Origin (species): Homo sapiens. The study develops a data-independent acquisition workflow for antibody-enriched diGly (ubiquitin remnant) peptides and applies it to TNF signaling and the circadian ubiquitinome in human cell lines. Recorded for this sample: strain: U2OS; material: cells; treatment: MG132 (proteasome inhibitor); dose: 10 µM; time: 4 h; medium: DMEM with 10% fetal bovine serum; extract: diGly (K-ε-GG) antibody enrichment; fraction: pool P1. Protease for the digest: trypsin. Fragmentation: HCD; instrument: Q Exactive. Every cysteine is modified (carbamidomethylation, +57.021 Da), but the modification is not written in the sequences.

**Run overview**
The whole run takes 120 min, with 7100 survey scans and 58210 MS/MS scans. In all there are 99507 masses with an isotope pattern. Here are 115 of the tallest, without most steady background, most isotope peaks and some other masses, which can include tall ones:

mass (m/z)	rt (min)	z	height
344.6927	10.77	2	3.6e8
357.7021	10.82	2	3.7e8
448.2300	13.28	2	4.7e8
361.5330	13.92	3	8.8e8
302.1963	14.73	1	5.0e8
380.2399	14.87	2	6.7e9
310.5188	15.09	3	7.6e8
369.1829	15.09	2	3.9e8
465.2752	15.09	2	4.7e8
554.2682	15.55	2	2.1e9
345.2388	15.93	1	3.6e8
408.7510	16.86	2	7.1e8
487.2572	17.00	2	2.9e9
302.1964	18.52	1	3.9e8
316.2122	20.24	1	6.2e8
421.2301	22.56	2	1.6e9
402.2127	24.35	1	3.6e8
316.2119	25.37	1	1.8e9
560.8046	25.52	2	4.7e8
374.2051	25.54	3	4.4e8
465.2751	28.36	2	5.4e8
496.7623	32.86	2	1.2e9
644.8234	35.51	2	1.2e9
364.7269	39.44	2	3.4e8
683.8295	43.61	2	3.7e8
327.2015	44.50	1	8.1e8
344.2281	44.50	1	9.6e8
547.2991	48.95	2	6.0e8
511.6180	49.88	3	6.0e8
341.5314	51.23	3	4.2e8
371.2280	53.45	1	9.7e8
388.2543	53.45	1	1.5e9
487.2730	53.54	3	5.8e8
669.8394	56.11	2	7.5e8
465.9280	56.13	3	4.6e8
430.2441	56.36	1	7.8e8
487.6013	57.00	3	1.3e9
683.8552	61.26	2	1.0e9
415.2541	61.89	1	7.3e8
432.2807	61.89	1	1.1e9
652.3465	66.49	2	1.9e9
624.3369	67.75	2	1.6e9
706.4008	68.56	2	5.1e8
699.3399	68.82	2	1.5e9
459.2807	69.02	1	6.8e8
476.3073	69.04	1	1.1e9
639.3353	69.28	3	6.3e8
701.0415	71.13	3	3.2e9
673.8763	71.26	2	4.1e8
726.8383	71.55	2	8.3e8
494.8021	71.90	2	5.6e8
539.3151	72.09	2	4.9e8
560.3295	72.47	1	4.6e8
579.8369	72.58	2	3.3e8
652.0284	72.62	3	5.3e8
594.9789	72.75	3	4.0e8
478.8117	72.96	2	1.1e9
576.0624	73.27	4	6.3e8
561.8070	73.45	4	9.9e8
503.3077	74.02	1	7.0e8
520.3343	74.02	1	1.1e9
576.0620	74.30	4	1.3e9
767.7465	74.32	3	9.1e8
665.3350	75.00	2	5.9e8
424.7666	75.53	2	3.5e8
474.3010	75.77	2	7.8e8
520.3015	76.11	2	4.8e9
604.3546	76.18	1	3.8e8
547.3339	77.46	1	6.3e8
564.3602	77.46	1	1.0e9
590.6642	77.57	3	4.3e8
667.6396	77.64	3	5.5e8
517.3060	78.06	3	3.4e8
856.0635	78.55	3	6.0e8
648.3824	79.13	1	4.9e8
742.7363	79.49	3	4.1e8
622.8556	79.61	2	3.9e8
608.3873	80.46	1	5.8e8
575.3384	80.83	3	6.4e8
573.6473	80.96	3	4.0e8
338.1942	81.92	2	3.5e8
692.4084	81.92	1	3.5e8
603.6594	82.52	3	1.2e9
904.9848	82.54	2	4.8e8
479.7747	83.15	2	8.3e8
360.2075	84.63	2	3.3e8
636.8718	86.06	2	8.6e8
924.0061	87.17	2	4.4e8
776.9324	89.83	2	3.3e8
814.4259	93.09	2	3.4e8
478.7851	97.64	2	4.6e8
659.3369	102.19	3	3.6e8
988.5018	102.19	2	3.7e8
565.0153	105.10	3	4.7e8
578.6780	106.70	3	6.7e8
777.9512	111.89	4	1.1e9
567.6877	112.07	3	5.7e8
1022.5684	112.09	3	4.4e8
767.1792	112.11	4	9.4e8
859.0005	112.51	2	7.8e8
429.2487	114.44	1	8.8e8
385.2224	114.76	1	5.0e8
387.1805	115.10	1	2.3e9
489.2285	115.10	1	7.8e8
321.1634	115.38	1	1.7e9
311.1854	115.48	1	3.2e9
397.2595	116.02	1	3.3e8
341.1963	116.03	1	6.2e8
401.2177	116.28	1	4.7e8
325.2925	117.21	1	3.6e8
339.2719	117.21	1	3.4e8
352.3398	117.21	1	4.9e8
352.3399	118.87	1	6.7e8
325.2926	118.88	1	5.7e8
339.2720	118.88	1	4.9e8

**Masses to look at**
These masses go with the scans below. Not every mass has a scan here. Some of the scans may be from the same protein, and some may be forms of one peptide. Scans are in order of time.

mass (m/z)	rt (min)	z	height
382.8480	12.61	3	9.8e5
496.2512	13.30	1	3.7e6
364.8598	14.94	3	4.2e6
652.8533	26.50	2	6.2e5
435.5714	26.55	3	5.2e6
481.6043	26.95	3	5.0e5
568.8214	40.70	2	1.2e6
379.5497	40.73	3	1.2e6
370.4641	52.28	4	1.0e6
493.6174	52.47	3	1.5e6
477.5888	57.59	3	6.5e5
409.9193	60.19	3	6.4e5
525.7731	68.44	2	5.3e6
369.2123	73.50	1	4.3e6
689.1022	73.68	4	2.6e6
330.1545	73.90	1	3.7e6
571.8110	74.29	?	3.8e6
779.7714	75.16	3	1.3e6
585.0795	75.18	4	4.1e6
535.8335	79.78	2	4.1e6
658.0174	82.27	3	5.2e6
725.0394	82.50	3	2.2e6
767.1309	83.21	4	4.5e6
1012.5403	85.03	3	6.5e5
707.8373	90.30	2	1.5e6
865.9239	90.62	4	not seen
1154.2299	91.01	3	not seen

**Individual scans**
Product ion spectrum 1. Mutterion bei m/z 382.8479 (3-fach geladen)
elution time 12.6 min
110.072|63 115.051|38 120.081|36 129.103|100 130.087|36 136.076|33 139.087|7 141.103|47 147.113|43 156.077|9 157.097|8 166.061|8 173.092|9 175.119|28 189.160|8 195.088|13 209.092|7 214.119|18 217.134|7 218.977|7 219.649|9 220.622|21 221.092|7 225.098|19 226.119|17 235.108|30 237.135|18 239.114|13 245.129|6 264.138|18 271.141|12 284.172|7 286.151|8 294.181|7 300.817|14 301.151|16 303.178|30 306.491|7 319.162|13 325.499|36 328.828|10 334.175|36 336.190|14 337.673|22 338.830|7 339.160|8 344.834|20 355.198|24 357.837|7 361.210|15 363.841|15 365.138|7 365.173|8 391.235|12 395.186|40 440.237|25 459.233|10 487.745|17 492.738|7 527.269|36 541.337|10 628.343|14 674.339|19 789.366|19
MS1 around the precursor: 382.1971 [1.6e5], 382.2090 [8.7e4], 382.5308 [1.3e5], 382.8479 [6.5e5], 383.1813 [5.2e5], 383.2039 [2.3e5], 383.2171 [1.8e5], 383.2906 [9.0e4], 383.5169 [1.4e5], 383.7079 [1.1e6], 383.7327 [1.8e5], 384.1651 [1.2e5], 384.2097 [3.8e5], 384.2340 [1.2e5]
Rank 1: DK(+114.04)DFSHQR [secure, 99%]
Source protein: Bone morphogenetic protein 5 (BMP5, P22003)
Explained peaks:
110.072 H immonium
395.186 y6++
527.269 y4
120.081 F immonium
303.178 y2
175.119 y1
440.237 y3
337.673 y5++
220.622 y3++
674.339 y5
789.366 y6
264.138 y4++
286.151 y2-NH3

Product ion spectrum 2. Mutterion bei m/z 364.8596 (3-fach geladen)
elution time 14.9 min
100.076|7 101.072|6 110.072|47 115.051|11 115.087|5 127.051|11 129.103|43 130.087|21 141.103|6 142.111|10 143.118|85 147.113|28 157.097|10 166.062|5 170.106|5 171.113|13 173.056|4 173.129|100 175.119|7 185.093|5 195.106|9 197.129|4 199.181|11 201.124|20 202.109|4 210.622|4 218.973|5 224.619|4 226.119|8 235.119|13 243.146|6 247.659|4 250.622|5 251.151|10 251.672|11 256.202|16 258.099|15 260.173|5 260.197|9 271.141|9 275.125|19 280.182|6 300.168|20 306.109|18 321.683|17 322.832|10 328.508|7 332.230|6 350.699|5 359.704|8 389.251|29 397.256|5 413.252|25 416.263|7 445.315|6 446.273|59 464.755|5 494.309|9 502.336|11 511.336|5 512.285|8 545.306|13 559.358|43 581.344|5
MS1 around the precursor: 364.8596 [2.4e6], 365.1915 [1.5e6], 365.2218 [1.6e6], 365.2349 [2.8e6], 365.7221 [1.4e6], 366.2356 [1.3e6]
Rank 1: M(+15.99)QVHSPHLK [secure, 99%]
Source protein: Inositol polyphosphate 4-phosphatase type II (INPP4B, O15327)
Explained peaks:
110.072 H immonium
129.103 y1-H2O
147.113 y1
130.087 y1-NH3
260.197 y2
494.309 y4
359.704 y6++
101.072 Q immonium
397.256 y3
350.699 y6-H2O++
581.344 y5
464.755 y8-NH3++
247.659 y4++

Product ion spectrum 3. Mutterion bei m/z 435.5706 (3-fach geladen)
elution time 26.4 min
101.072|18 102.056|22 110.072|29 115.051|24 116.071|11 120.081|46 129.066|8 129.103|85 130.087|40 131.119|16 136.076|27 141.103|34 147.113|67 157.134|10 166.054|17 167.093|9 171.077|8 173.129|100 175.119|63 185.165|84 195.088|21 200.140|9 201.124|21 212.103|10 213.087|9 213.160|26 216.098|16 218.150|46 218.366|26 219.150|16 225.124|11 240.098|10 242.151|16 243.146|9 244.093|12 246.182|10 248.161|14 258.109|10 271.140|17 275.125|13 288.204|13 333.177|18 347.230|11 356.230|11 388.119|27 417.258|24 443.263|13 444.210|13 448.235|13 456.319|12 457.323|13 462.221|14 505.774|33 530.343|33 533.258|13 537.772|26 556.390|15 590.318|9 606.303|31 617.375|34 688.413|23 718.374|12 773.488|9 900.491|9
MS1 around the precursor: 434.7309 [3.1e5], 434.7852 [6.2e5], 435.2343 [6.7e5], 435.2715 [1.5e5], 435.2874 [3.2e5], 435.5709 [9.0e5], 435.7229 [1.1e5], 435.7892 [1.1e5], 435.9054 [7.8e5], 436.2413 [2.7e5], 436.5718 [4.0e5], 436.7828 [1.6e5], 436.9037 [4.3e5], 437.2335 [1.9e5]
Rank 1: VLQEM(+15.99)ASLK(+114.04)R [secure, 99%]
Source protein: Putative ATP-dependent RNA helicase DHX57 (DHX57, Q6P158)
Explained peaks:
185.165 a2
175.119 y1
617.375 y4
530.343 y3
213.160 b2
537.772 y8-H2O++
417.258 y2
688.413 y5
102.056 E immonium
101.072 Q immonium
443.263 internal SLK(+114.04)
900.491 y7-CH4SO

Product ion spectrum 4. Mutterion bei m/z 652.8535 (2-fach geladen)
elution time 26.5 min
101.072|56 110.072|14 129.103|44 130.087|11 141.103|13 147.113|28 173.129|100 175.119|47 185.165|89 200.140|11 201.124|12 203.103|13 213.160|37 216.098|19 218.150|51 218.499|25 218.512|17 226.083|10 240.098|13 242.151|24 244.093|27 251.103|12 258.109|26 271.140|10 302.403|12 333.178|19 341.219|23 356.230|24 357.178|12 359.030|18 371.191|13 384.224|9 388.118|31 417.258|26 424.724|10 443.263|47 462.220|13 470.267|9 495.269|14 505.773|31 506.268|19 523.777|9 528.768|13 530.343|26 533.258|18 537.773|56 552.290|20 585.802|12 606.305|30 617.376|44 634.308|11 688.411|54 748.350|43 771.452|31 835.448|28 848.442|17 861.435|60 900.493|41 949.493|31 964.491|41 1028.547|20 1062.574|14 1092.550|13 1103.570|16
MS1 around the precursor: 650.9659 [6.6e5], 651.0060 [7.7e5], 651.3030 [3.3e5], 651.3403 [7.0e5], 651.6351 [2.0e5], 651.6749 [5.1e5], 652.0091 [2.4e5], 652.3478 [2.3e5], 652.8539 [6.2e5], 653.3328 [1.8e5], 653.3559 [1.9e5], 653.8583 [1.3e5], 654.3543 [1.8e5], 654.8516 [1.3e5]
Same neutral mass as scan 3, at another charge and at about the same time. The peaks in common include scan 3's b2, y1, y2, y3, y4 and y5.
Rank 1: VLQEM(+15.99)ASLK(+114.04)R [secure, 99%]
Source protein: Putative ATP-dependent RNA helicase DHX57 (DHX57, Q6P158)
Explained peaks:
185.165 a2
537.773 y8-H2O++
101.072 Q immonium
688.411 y5
443.263 internal SLK(+114.04)
175.119 y1
617.376 y4
900.493 y7-CH4SO
964.491 y7
213.160 b2
771.452 y6-CH4SO
835.448 y6
530.343 y3
417.258 y2
341.219 b3
1028.547 y8-CH4SO
371.191 internal LQE
1092.550 y8
470.267 b4

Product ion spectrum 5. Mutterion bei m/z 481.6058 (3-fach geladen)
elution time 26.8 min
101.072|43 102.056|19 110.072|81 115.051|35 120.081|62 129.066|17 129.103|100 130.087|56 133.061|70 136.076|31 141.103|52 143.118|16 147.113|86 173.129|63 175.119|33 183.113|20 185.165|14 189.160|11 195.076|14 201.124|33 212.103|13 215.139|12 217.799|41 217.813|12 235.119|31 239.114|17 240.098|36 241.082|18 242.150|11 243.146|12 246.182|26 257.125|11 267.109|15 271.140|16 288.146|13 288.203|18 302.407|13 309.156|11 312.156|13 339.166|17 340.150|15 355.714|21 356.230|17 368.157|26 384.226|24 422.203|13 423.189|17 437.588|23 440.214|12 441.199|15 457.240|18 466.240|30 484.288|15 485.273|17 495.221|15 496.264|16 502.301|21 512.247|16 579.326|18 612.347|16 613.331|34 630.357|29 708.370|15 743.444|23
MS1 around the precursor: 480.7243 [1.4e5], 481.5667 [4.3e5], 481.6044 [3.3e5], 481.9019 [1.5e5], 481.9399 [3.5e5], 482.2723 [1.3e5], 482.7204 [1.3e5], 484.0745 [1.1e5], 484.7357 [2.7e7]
Rank 1: QEVTK(+114.04)LQQQVK [probable, 95%]
Source protein: F-box only protein 28 (FBXO28, Q9NVF7)
Explained peaks:
129.103 y1-H2O
147.113 y1
130.087 y1-NH3
101.072 a1
240.098 b2-H2O
613.331 y5-NH3
630.357 y5
246.182 y2
743.444 y6
502.301 y4
102.056 E immonium
241.082 b2-NH3
485.273 y4-NH3
339.166 b3-H2O
356.230 y3-H2O
612.347 internal K(+114.04)LQQ
441.199 b4-NH3
484.288 y4-H2O
340.150 b3-NH3
440.214 b4-H2O

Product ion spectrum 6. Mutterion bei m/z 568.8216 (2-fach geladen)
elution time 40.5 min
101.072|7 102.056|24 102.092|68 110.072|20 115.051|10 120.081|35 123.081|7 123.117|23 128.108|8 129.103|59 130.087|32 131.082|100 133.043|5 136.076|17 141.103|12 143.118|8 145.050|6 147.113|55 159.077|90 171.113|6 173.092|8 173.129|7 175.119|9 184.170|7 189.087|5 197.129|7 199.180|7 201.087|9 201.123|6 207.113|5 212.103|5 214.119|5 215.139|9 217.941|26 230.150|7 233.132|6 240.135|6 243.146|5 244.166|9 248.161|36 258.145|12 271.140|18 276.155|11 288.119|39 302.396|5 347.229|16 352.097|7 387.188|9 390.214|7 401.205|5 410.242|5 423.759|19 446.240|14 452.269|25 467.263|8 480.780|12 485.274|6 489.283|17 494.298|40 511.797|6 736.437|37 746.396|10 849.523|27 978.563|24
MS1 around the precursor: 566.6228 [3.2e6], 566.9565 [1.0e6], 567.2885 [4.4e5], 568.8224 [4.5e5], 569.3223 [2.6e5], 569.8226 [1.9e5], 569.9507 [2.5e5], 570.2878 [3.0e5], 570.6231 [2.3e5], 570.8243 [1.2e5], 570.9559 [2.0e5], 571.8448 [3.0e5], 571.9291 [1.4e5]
Rank 1: SAELK(+114.04)FVTK [secure, 99%]
Source protein: Putative ATP-dependent RNA helicase DHX57 (DHX57, Q6P158)
Explained peaks:
131.082 a2
159.077 b2
129.103 y1-H2O
147.113 y1
494.298 y4
288.119 b3
736.437 y5
248.161 y2
120.081 F immonium
130.087 y1-NH3
849.523 y6
978.563 y7
102.056 E immonium
489.283 internal K(+114.04)FV
347.229 y3
480.780 y7-H2O++
201.087 internal AE
173.092 internal AE-CO
467.263 internal ELK(+114.04)-H2O
230.150 y2-H2O
173.129 internal VT-CO
390.214 internal K(+114.04)F
201.123 internal VT
485.274 internal ELK(+114.04)
401.205 b4

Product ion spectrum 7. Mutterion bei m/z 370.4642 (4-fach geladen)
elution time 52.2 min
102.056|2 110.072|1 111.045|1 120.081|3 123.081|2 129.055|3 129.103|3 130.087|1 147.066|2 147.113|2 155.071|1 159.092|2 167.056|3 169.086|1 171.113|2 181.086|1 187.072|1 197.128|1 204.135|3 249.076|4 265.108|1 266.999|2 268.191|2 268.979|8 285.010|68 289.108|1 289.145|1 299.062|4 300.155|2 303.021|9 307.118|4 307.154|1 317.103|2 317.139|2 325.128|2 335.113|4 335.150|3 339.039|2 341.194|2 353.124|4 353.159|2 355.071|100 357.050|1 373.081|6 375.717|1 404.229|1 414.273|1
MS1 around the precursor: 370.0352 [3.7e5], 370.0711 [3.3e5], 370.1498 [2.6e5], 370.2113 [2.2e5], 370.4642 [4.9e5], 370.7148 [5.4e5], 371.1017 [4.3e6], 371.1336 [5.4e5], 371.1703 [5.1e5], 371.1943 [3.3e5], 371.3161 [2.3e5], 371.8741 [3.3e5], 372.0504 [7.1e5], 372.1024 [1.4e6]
Rank 1: LGELELQLK(+114.04)HGK [probable, 90%]
Source protein: Focadhesin (FOCAD, Q5VW36)
Explained peaks:
129.103 y1-H2O
204.135 y2
102.056 E immonium
300.155 b3
341.194 y3
147.113 y1
171.113 b2
110.072 H immonium
130.087 y1-NH3
404.229 y6-NH3++

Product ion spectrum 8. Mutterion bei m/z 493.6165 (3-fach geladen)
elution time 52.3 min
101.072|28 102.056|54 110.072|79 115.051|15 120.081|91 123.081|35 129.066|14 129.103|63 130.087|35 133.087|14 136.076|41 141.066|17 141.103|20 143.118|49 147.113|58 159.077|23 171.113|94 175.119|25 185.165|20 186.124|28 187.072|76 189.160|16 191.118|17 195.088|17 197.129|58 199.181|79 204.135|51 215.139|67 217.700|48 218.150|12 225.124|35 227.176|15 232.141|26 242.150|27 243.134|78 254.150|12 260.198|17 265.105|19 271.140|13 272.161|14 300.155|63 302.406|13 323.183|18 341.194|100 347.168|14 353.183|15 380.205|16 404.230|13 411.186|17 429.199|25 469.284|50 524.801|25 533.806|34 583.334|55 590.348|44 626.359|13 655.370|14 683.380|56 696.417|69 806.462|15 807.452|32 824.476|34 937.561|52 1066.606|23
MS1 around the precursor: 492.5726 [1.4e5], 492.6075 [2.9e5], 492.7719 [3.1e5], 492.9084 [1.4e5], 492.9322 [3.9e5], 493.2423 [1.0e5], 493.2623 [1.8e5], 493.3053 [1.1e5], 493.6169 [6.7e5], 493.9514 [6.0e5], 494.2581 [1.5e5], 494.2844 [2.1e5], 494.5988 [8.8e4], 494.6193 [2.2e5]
Same neutral mass as scan 7, at another charge and at about the same time. Recurring here: that scan's b2, b3, y1, y2 and y3.
Rank 1: LGELELQLK(+114.04)HGK [secure, 99%]
Source protein: Focadhesin (FOCAD, Q5VW36)
Explained peaks:
341.194 y3
171.113 b2
110.072 H immonium
243.134 internal EL
187.072 internal GE
696.417 y5
215.139 internal EL-CO
300.155 b3
129.103 y1-H2O
147.113 y1
683.380 y11++
583.334 y4
102.056 E immonium
937.561 y7
204.135 y2
469.284 y7++
143.118 a2
590.348 y9++
225.124 internal EL-H2O
130.087 y1-NH3
533.806 y8++
824.476 y6
807.452 y6-NH3
101.072 Q immonium
186.124 y2-H2O
242.150 internal LQ
429.199 internal GELE
524.801 y8-H2O++
1066.606 y8
159.077 internal GE-CO
323.183 y3-H2O
195.088 internal HG
380.205 internal K(+114.04)H
655.370 b6
272.161 a3
404.230 y6-NH3++

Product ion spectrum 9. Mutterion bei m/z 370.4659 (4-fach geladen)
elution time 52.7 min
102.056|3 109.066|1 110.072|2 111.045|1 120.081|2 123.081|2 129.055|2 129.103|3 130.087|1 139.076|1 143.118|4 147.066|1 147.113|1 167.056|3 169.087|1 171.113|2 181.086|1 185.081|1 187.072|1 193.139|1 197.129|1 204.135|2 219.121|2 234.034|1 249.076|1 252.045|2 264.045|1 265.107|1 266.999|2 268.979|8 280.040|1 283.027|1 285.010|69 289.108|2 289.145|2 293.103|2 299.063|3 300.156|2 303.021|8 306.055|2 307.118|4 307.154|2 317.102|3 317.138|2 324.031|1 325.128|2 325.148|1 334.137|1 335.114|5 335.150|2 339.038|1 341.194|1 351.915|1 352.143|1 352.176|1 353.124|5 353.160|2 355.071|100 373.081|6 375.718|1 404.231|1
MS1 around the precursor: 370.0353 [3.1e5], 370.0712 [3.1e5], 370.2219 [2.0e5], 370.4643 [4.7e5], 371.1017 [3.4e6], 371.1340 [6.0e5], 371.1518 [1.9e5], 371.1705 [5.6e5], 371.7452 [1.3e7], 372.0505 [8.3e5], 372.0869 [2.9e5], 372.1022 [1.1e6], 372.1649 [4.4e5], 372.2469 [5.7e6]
Same precursor as scan 7. The peaks in common include that scan's b2, b3, y1, y2 and y3.
Rank 1: LGELELQLK(+114.04)HGK [probable, 90%]
Source protein: Focadhesin (FOCAD, Q5VW36)
Explained peaks:
143.118 a2
129.103 y1-H2O
102.056 E immonium
110.072 H immonium
300.156 b3
204.135 y2
171.113 b2
147.113 y1
130.087 y1-NH3
341.194 y3
404.231 y6-NH3++

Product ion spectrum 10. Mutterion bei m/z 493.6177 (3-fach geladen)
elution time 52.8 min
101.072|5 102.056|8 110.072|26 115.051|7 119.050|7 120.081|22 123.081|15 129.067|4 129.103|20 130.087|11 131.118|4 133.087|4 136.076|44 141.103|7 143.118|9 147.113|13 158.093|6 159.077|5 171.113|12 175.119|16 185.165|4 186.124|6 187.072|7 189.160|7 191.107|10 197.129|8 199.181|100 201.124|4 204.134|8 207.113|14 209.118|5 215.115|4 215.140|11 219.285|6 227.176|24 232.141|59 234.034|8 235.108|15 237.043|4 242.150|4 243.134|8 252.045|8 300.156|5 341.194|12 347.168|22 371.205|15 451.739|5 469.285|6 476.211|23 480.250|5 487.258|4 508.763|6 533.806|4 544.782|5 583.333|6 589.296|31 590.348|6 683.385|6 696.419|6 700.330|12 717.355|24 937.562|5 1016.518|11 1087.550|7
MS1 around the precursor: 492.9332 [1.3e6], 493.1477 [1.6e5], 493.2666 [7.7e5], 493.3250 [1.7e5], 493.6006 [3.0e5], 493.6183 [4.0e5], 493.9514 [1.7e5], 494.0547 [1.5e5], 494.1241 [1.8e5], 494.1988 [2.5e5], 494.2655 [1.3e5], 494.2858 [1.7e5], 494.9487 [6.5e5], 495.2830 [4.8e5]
The same neutral mass as scan 9, in a different charge state and at about the same time. The peaks in common include scan 9's b2, b3, y1, y2 and y3.
Rank 1: LGELELQLK(+114.04)HGK [secure, 99%]
Source protein: Focadhesin (FOCAD, Q5VW36)
Explained peaks:
110.072 H immonium
129.103 y1-H2O
147.113 y1
171.113 b2
341.194 y3
130.087 y1-NH3
143.118 a2
102.056 E immonium
204.134 y2
583.333 y4
469.285 y7++
683.385 y11++
696.419 y5
186.124 y2-H2O
590.348 y9++
101.072 Q immonium
300.156 b3
937.562 y7
533.806 y8++

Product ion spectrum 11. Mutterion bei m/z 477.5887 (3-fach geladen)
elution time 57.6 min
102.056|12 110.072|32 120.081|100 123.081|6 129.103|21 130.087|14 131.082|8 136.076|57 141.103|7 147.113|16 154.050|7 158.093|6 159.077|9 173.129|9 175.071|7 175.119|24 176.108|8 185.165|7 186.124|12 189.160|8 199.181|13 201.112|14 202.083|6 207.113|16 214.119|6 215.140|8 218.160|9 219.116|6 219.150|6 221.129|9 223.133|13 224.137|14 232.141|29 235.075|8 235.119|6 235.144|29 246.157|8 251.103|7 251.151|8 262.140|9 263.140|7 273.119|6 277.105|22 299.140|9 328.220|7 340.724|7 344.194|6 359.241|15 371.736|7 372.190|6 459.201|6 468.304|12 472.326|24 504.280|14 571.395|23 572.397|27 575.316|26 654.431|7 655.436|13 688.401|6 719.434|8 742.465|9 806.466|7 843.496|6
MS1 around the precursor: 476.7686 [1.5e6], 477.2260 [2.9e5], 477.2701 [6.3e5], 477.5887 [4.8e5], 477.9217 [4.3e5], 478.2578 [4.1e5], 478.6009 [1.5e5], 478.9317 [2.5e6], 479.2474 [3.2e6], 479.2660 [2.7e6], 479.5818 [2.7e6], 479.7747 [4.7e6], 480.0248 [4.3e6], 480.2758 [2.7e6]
Rank 1: ASNVLEEIAK(+114.04)DK [probable, 90%]
Source protein: Pecanex-like protein 4 (PCNX4, Q63HM2)
Explained peaks:
575.316 y4
129.103 y1-H2O
147.113 y1
130.087 y1-NH3
504.280 y3
102.056 E immonium
159.077 b2
262.140 y2
131.082 a2
688.401 y5
372.190 b4
273.119 b3
344.194 a4

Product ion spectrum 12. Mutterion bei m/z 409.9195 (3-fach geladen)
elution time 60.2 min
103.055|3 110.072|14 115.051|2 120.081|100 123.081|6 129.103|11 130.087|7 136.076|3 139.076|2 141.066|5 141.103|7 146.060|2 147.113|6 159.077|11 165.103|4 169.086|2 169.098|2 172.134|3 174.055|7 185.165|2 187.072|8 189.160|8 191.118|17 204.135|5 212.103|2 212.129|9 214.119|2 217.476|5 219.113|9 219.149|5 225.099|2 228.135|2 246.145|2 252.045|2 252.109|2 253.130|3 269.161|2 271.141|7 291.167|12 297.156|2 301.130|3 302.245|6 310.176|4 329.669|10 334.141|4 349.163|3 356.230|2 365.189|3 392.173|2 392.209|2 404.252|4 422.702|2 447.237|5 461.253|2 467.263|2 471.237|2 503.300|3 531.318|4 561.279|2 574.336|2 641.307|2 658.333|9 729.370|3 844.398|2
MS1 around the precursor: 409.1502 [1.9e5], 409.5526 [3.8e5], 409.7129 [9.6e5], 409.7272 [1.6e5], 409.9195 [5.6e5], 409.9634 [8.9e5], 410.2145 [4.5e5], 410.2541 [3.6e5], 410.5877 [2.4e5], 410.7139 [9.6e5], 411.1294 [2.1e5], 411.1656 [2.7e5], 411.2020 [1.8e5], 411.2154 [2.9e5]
Rank 1: none found

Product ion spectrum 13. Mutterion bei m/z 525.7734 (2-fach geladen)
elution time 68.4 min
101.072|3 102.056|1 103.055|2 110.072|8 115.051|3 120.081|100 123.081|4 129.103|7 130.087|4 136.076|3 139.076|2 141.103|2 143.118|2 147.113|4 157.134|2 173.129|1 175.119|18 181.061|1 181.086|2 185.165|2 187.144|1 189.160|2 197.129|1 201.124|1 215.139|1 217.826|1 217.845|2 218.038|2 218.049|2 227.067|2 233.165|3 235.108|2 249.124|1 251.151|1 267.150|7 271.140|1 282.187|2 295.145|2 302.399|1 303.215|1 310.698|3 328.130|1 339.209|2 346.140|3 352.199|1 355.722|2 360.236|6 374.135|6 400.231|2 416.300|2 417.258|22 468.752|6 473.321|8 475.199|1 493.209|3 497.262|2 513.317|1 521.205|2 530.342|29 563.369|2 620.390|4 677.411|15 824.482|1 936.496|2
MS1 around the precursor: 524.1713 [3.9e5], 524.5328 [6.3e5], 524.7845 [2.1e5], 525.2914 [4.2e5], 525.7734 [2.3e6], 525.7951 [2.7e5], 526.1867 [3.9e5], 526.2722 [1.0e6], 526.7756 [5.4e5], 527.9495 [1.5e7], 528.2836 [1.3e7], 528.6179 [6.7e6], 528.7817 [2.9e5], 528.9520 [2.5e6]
Rank 1: (-17.03)-QDFFLK(+114.04)R [secure, 99%]
Source protein: Pecanex-like protein 4 (PCNX4, Q63HM2)
Explained peaks:
120.081 F immonium
530.342 y3
417.258 y2
175.119 y1
677.411 y4
267.150 internal FF-CO
374.135 b3
346.140 a3
101.072 Q immonium
493.209 a4
521.205 b4
339.209 y4++
227.067 b2
295.145 internal FF
400.231 y2-NH3
513.317 y3-NH3
824.482 y5

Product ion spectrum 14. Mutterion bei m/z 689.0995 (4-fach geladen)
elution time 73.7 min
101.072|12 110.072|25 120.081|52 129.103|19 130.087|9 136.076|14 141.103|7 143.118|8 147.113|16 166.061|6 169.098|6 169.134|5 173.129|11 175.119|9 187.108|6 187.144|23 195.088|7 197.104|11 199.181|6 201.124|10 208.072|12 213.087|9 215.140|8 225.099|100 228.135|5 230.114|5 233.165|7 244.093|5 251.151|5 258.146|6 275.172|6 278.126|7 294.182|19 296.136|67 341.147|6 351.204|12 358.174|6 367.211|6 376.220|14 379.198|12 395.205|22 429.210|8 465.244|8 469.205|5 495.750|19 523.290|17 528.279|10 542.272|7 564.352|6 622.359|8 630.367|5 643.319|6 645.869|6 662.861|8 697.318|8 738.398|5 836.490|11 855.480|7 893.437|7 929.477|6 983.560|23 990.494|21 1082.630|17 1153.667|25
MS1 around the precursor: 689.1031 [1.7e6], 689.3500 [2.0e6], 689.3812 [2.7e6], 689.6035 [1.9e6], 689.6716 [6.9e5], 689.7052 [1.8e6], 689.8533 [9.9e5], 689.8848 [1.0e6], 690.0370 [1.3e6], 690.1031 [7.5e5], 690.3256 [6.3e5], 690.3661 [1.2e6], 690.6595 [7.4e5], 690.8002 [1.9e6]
Rank 1: LSLHLQDQDSVK(+114.04)DAVPDQQLDFK [probable, 90%]
Source protein: Putative ATP-dependent RNA helicase DHX57 (DHX57, Q6P158)
Explained peaks:
120.081 F immonium
110.072 H immonium
990.494 y8
294.182 y2
129.103 y1-H2O
495.750 y8++
147.113 y1
101.072 Q immonium
173.129 a2
201.124 b2
528.279 internal VK(+114.04)DA
130.087 y1-NH3
429.210 internal K(+114.04)DA
697.318 internal PDQQLD
893.437 y7
341.147 internal PDQ
564.352 b5
469.205 internal PDQQ
Looks chimeric with: SHAVFTIVFTQK, 2+, precursor 689.38. Ions: b2 225.099, y2 275.172, b3 296.136, y3 376.220, b4 395.205, y4 523.290, b5 542.272, y5 622.359, b6 643.319, y7 836.490, b8 855.480, y8 983.560, y9 1082.630, y10 1153.667

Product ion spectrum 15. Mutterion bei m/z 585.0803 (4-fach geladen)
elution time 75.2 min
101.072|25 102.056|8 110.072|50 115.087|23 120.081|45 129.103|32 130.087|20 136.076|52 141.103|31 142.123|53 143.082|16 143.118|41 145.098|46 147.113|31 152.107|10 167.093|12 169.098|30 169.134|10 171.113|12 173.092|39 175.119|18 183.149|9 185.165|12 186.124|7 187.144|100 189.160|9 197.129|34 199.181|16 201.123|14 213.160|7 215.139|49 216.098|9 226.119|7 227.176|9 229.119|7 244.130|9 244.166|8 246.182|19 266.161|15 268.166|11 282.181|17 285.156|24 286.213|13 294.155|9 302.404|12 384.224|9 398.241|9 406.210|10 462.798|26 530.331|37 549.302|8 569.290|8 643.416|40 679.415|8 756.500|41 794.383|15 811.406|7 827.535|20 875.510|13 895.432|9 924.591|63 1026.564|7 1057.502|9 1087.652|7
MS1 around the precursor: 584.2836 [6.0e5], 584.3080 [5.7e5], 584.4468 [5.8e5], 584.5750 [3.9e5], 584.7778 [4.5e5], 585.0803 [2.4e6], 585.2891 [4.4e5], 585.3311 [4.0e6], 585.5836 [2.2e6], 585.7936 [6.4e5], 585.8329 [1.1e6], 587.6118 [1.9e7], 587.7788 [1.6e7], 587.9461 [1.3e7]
Rank 1: ITAASQEHGLK(+114.04)YPALIGNLVK [secure, 99%]
Source protein: Large ribosomal subunit protein bL20m (MRPL20, Q9BYC9)
Explained peaks:
187.144 a2
924.591 y9
136.076 Y immonium
110.072 H immonium
215.139 b2
145.098 internal TA-CO
143.118 internal GL-CO
756.500 y7
643.416 y6
173.092 internal TA
530.331 y5
197.129 b2-H2O
129.103 y1-H2O
141.103 internal PA-CO
147.113 y1
169.098 internal PA
462.798 y9++
101.072 Q immonium
285.156 internal IGN
115.087 internal AA-CO
130.087 y1-NH3
827.535 y8
246.182 y2
282.181 internal PAL
199.181 internal LI-CO
143.082 internal AA
171.113 internal GL
185.165 internal LV-CO
268.166 b3-H2O
406.210 internal K(+114.04)Y
384.224 internal GNLV
244.130 internal TAA
398.241 internal LIGN
895.432 b9
216.098 internal SQ
227.176 internal LI
102.056 E immonium
1087.652 y10
213.160 internal LV
1026.564 y18++
226.119 internal TAA-H2O

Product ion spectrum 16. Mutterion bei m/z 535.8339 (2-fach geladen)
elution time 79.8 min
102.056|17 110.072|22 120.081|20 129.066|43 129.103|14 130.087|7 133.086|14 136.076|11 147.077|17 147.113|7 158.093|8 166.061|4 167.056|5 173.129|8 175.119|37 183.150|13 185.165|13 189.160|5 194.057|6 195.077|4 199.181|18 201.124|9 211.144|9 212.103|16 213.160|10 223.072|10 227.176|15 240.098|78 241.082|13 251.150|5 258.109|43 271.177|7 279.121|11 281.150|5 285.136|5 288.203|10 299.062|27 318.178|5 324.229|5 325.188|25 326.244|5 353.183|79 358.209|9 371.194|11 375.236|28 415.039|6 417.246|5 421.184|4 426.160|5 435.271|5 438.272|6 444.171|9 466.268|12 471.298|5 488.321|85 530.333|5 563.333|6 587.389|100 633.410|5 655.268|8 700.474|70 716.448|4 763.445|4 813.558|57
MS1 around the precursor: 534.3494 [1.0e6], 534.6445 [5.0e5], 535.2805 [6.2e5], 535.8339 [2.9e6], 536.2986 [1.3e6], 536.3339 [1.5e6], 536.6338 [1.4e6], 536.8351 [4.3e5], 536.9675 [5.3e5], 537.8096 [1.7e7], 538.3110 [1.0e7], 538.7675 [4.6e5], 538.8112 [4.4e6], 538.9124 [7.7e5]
Rank 1: EQLLVLSLR [secure, 99%]
Source protein: Inositol polyphosphate 4-phosphatase type II (INPP4B, O15327)
Explained peaks:
587.389 y5
488.321 y4
353.183 b3-H2O
240.098 b2-H2O
700.474 y6
813.558 y7
258.109 b2
175.119 y1
375.236 y3
199.181 internal LL-CO
102.056 a1
227.176 internal LL
241.082 b2-NH3
185.165 internal LV-CO
466.268 b4-H2O
371.194 b3
288.203 y2
213.160 internal LV
358.209 y3-NH3
201.124 internal LS
173.129 internal LS-CO
158.093 y1-NH3
271.177 y2-NH3
326.244 internal LLV
471.298 y4-NH3

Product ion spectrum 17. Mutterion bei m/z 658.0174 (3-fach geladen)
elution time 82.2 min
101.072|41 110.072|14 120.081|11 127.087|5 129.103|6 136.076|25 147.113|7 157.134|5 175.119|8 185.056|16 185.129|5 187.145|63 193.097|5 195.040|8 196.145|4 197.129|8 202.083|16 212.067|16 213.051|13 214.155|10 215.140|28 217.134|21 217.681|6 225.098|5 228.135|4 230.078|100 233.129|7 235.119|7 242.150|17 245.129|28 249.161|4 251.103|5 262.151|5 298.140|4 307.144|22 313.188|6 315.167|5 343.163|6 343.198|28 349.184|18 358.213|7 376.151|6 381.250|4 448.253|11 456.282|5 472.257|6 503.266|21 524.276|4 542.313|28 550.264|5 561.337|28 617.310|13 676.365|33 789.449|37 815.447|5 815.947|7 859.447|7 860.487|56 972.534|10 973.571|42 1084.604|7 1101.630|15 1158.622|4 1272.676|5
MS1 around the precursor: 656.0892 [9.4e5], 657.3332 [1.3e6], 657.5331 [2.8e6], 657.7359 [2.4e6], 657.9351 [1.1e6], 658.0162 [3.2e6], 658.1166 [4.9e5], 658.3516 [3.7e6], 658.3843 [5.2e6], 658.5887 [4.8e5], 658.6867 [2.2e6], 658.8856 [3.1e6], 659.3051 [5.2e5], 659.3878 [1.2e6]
Rank 1: DNLPFLNSVLK(+114.04)NPVCK [secure, 99%]
Source protein: Inositol polyphosphate 4-phosphatase type II (INPP4B, O15327)
Explained peaks:
230.078 b2
307.144 y2
503.266 y4
202.083 a2
212.067 b2-H2O
213.051 b2-NH3
617.310 y5
120.081 F immonium
972.534 y7
358.213 internal LPF
859.447 y6
815.947 y13++ M+1
147.113 y1
129.103 y1-H2O
343.163 b3
472.257 internal NLPF
1272.676 y10
315.167 a3
815.447 y13++
1158.622 y9
Looks chimeric with: TLQLALDLVSSR, 2+, precursor 658.38. Ions: y1 175.119, b2 215.140, y2 262.151, b3 343.198, y3 349.184, y4 448.253, b4 456.282, y5 561.337, y6 676.365, y7 789.449, y8 860.487, y9 973.571, y10 1101.630

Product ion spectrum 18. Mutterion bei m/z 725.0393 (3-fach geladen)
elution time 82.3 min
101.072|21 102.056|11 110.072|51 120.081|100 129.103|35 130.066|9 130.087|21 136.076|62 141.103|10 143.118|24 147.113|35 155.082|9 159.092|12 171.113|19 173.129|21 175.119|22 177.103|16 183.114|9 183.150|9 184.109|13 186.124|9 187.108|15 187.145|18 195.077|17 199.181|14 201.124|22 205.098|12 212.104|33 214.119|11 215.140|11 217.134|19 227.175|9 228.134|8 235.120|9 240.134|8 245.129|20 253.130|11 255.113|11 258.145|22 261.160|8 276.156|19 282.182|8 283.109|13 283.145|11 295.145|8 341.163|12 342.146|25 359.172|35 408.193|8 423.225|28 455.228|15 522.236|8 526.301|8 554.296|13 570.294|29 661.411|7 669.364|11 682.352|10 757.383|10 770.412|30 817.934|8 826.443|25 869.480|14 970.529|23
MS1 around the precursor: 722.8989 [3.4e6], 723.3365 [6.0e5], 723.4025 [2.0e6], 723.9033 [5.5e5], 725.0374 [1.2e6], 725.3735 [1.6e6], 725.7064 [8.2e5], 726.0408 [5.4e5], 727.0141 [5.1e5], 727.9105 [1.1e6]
Rank 1: NPFYPK(+114.04)DVQTVTVFFEK [secure, 99%]
Source protein: Pecanex-like protein 4 (PCNX4, Q63HM2)
Explained peaks:
120.081 F immonium
136.076 Y immonium
359.172 b3
129.103 y1-H2O
147.113 y1
212.104 b2
770.412 y6
570.294 y4
423.225 y3
342.146 b3-NH3
826.443 y13++
970.529 y8
258.145 y2-H2O
201.124 internal TV
173.129 internal TV-CO
130.087 y1-NH3
101.072 Q immonium
245.129 internal PF
276.156 y2
217.134 internal PF-CO
195.077 b2-NH3
455.228 internal PK(+114.04)D
869.480 y7
554.296 internal PK(+114.04)DV
184.109 a2
341.163 b3-H2O
669.364 y5
102.056 E immonium
682.352 internal PK(+114.04)DVQ
183.114 internal TV-H2O
228.134 internal VQ
295.145 internal FF
522.236 b4
817.934 y13-NH3++
408.193 internal PFY

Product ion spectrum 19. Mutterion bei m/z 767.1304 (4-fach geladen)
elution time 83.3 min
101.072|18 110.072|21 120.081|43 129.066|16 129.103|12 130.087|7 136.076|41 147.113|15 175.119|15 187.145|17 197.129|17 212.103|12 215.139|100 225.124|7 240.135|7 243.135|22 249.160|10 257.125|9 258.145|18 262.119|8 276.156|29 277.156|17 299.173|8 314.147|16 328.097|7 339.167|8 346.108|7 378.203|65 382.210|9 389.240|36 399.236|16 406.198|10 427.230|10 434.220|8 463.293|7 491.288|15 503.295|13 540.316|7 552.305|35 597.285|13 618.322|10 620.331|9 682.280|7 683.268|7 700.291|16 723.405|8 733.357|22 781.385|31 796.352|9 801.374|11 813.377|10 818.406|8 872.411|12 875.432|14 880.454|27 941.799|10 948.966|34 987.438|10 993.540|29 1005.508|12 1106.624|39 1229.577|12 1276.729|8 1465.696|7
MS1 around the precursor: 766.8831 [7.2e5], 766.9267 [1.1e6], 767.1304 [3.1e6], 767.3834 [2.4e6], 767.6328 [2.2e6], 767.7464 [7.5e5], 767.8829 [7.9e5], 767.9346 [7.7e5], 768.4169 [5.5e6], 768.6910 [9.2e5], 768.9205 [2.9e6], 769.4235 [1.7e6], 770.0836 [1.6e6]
Rank 1: EIPNGNTSELIFNAVHVK(+114.04)DAGFYVCR as its M+1 isotope [probable, 85%] / EIPN(+0.98)GNTSELIFNAVHVK(+114.04)DAGFYVCR [outside chance, 10%]
Source protein: Mucosa-associated lymphoid tissue lymphoma translocation protein 1 (MALT1, Q9UDY8)
Explained peaks (first sequence):
215.139 a2
120.081 F immonium
136.076 Y immonium
948.966 y15++
733.357 y11++
243.135 b2
110.072 H immonium
175.119 y1
875.432 y14++
597.285 y4
1005.508 y16++
872.411 y7
1229.577 y9
801.374 y6
813.377 b8
987.438 y8
382.210 internal IPNG
796.352 b8-NH3
434.220 y3
818.406 y13++
225.124 b2-H2O
1465.696 y11

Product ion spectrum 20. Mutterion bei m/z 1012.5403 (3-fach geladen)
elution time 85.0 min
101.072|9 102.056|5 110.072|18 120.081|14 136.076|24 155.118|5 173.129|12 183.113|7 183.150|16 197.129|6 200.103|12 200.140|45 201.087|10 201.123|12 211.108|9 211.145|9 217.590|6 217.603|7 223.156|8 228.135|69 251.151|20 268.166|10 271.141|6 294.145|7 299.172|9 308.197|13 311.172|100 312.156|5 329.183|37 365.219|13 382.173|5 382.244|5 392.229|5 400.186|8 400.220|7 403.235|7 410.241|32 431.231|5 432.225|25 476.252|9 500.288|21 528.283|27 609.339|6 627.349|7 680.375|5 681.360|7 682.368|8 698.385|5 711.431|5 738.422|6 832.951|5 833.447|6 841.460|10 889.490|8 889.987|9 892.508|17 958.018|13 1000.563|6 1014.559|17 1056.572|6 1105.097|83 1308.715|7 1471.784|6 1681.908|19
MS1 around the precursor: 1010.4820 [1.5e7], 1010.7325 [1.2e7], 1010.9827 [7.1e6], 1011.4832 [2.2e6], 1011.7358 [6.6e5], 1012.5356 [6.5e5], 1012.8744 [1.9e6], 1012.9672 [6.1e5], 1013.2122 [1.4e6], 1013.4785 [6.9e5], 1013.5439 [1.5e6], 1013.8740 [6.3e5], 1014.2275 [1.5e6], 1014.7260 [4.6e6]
Rank 1: NLTVQAAEPPLGYPIYSSK(+114.04)PLHIHLY [probable, 90%]
Source protein: Pecanex-like protein 4 (PCNX4, Q63HM2)
Explained peaks:
311.172 b3-H2O
1105.097 y18++
228.135 b2
200.140 a2
329.183 b3
410.241 b4-H2O
528.283 internal PPLGY
432.225 y3
136.076 Y immonium
251.151 internal LH
1681.908 y13
110.072 H immonium
892.508 y7
183.150 internal PL-CO
308.197 internal PPL
365.219 internal PPLG
200.103 internal QA
201.123 internal TV
173.129 internal TV-CO
201.087 internal AE
268.166 internal PLG
841.460 y13++
101.072 Q immonium
211.145 internal PL
299.172 internal VQA
211.108 b2-NH3
400.186 internal QAAE
682.368 y5
223.156 internal LH-CO
681.360 b7-NH3
183.113 internal TV-H2O
400.220 internal TVQA
627.349 b6
1308.715 y10
833.447 y13-NH3++ M+1
1471.784 y11
609.339 b6-H2O
271.141 internal QAA
1056.572 y17++
431.231 internal PLGY
312.156 b3-NH3
680.375 b7-H2O
711.431 internal PLHIHL
698.385 b7
832.951 y13-NH3++
102.056 E immonium

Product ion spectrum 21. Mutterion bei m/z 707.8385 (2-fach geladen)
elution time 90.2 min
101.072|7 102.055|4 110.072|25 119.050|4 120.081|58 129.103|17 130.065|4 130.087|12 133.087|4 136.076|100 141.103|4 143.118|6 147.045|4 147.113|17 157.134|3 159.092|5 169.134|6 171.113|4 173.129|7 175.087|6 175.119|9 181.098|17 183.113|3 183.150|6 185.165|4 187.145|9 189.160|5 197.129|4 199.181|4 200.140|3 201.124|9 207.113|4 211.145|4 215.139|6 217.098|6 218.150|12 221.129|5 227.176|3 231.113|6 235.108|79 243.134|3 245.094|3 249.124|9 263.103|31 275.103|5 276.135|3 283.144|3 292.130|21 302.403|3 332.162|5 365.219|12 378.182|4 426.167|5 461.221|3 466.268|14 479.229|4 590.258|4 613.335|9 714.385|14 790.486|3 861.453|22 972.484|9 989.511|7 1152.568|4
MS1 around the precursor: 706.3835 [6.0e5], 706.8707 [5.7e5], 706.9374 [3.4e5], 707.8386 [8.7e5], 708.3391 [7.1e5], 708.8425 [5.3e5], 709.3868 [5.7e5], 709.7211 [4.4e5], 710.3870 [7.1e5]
Rank 1: DFYQFTFTFAK [secure, 99%]
Source protein: DCN1-like protein 2 (DCUN1D2, Q6PH85)
Explained peaks:
136.076 Y immonium
235.108 a2
120.081 F immonium
263.103 b2
861.453 y7
292.130 internal YQ
147.113 y1
129.103 y1-H2O
466.268 y4
714.385 y6
218.150 y2
130.087 y1-NH3
365.219 y3
613.335 y5
249.124 internal FT
972.484 y8-NH3
201.124 y2-NH3
101.072 Q immonium
989.511 y8
231.113 internal FT-H2O
426.167 b3
221.129 internal FT-CO
1152.568 y9
245.094 b2-H2O
200.140 y2-H2O
276.135 internal QF

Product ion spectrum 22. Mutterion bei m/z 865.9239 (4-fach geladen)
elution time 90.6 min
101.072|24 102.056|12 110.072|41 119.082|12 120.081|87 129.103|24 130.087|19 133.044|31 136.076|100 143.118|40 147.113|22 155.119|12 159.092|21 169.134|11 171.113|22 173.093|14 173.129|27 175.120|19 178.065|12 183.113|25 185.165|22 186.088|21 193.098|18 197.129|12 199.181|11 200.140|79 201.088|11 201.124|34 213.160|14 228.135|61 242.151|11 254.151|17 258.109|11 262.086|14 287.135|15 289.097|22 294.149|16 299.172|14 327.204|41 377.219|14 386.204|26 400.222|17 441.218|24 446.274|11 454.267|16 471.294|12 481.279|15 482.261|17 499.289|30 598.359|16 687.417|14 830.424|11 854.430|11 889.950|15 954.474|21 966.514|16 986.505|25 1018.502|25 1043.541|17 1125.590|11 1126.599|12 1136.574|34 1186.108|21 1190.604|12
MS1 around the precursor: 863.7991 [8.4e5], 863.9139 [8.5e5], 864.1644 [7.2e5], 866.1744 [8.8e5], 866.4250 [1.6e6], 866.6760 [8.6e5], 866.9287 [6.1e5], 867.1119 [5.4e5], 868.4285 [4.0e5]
Rank 1: VTANIVFGYATCQGAEAFEIQHSGLANGIFM(+15.99)K [probable, 90%]
Source protein: Mucosa-associated lymphoid tissue lymphoma translocation protein 1 (MALT1, Q9UDY8)
Explained peaks:
136.076 Y immonium
120.081 F immonium
200.140 internal NI-CO
228.135 internal NI
327.204 internal NIV
110.072 H immonium
143.118 internal GL-CO
201.124 b2
133.044 C(cam) immonium
499.289 b5
173.129 a2
386.204 b4
1018.502 y19++
986.505 y19-CH4SO++
183.113 b2-H2O
101.072 Q immonium
441.218 y3
129.103 y1-H2O
147.113 y1
185.165 internal IV-CO
289.097 internal CQ
171.113 internal GL
186.088 internal AN
954.474 y17++
130.087 y1-NH3
254.151 b3-H2O
482.261 b5-NH3
400.222 internal TANI
598.359 b6
294.149 y2
966.514 y9
481.279 b5-H2O
287.135 internal TAN
889.950 y16++
213.160 internal IV
299.172 internal ANI
262.086 internal TC
173.093 internal TA
377.219 y3-CH4SO
471.294 a5
102.056 E immonium
1126.599 y11-CH4SO
1190.604 y11
201.088 internal AE
854.430 y15++
242.151 internal IQ
258.109 internal GAE

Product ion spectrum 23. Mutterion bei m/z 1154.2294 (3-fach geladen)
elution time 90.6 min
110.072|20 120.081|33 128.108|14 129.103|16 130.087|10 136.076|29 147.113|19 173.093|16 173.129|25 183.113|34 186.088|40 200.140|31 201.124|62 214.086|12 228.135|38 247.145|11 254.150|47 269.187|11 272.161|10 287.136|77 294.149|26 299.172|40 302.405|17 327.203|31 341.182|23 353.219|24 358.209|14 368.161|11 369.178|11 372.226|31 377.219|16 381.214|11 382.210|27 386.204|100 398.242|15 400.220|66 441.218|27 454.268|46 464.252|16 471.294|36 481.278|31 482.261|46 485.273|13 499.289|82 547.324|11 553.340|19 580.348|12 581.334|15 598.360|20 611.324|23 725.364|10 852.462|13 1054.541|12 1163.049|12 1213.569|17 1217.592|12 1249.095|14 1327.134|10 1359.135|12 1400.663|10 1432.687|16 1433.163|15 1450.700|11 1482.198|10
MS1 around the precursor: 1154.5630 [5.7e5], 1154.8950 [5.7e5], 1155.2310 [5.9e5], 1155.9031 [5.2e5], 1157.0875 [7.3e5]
The same neutral mass as scan 22, at another charge and at about the same time. Shared peaks include scan 22's b2, b4, b5, b6, y1, y2 and y3.
Rank 1: VTANIVFGYATCQGAEAFEIQHSGLANGIFM(+15.99)K [probable, 90%]
Source protein: Mucosa-associated lymphoid tissue lymphoma translocation protein 1 (MALT1, Q9UDY8)
Explained peaks:
386.204 b4
499.289 b5
287.136 internal TAN
400.220 internal TANI
201.124 b2
254.150 b3-H2O
482.261 b5-NH3
186.088 internal AN
299.172 internal ANI
228.135 internal NI
471.294 a5
183.113 b2-H2O
120.081 F immonium
481.278 b5-H2O
200.140 internal NI-CO
327.203 internal NIV
136.076 Y immonium
441.218 y3
294.149 y2
173.129 a2
611.324 y5
598.360 b6
110.072 H immonium
147.113 y1
377.219 y3-CH4SO
173.093 internal TA
129.103 y1-H2O
398.242 internal ANIV
581.334 b6-NH3
358.209 a4
580.348 b6-H2O
247.145 internal VF
547.324 y5-CH4SO
369.178 b4-NH3
368.161 internal FGY
725.364 y6
130.087 y1-NH3
272.161 b3

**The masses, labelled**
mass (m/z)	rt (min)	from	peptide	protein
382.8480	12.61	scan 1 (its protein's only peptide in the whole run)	DK(+114.04)DFSHQR	BMP5 (rests on one peptide)
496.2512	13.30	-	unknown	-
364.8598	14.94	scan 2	M(+15.99)QVHSPHLK	INPP4B
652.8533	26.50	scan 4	VLQEM(+15.99)ASLK(+114.04)R	DHX57
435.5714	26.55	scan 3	VLQEM(+15.99)ASLK(+114.04)R	DHX57
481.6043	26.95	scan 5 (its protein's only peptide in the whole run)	QEVTK(+114.04)LQQQVK	FBXO28 (rests on one peptide)
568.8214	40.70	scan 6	SAELK(+114.04)FVTK	DHX57
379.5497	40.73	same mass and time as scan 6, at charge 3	SAELK(+114.04)FVTK	DHX57
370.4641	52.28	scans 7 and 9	LGELELQLK(+114.04)HGK	FOCAD
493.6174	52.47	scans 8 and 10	LGELELQLK(+114.04)HGK	FOCAD
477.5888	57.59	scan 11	ASNVLEEIAK(+114.04)DK	PCNX4
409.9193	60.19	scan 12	unknown	-
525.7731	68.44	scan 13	(-17.03)-QDFFLK(+114.04)R	PCNX4
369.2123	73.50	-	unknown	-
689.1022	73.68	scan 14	LSLHLQDQDSVK(+114.04)DAVPDQQLDFK	DHX57
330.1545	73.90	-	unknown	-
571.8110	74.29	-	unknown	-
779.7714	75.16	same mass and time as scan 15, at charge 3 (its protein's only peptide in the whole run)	ITAASQEHGLK(+114.04)YPALIGNLVK	MRPL20 (rests on one peptide)
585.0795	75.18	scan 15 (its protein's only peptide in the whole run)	ITAASQEHGLK(+114.04)YPALIGNLVK	MRPL20 (rests on one peptide)
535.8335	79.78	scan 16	EQLLVLSLR	INPP4B
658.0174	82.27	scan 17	DNLPFLNSVLK(+114.04)NPVCK	INPP4B
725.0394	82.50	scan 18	NPFYPK(+114.04)DVQTVTVFFEK	PCNX4
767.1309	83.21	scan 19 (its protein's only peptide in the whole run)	EIPNGNTSELIFNAVHVK(+114.04)DAGFYVCR as its M+1 isotope	MALT1 (rests on one peptide)
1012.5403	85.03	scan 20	NLTVQAAEPPLGYPIYSSK(+114.04)PLHIHLY	PCNX4
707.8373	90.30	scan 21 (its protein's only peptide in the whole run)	DFYQFTFTFAK	DCUN1D2 (rests on one peptide)
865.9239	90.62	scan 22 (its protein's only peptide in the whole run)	VTANIVFGYATCQGAEAFEIQHSGLANGIFM(+15.99)K	MALT1 (rests on one peptide)
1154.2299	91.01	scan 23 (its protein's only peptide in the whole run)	VTANIVFGYATCQGAEAFEIQHSGLANGIFM(+15.99)K	MALT1 (rests on one peptide)

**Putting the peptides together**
- Scans 2, 16 and 17: 3 peptides of Inositol polyphosphate 4-phosphatase type II (INPP4B, O15327). These scans cover residues 160-168, 222-237 and 349-357 of its 924 residues.
- Scans 3, 4, 6 and 14: 3 peptides of Putative ATP-dependent RNA helicase DHX57 (DHX57, Q6P158). These scans cover residues 779-801, 1155-1164 and 1249-1257 of its 1386 residues.
- Scans 11, 13, 18 and 20: 4 peptides of Pecanex-like protein 4 (PCNX4, Q63HM2). These scans cover residues 13-19, 419-435, 954-965 and 1147-1172 of its 1172 residues.
- Scans 19, 22 and 23: 2 peptides of Mucosa-associated lymphoid tissue lymphoma translocation protein 1 (MALT1, Q9UDY8). These scans cover residues 166-191 and 482-513 of its 824 residues.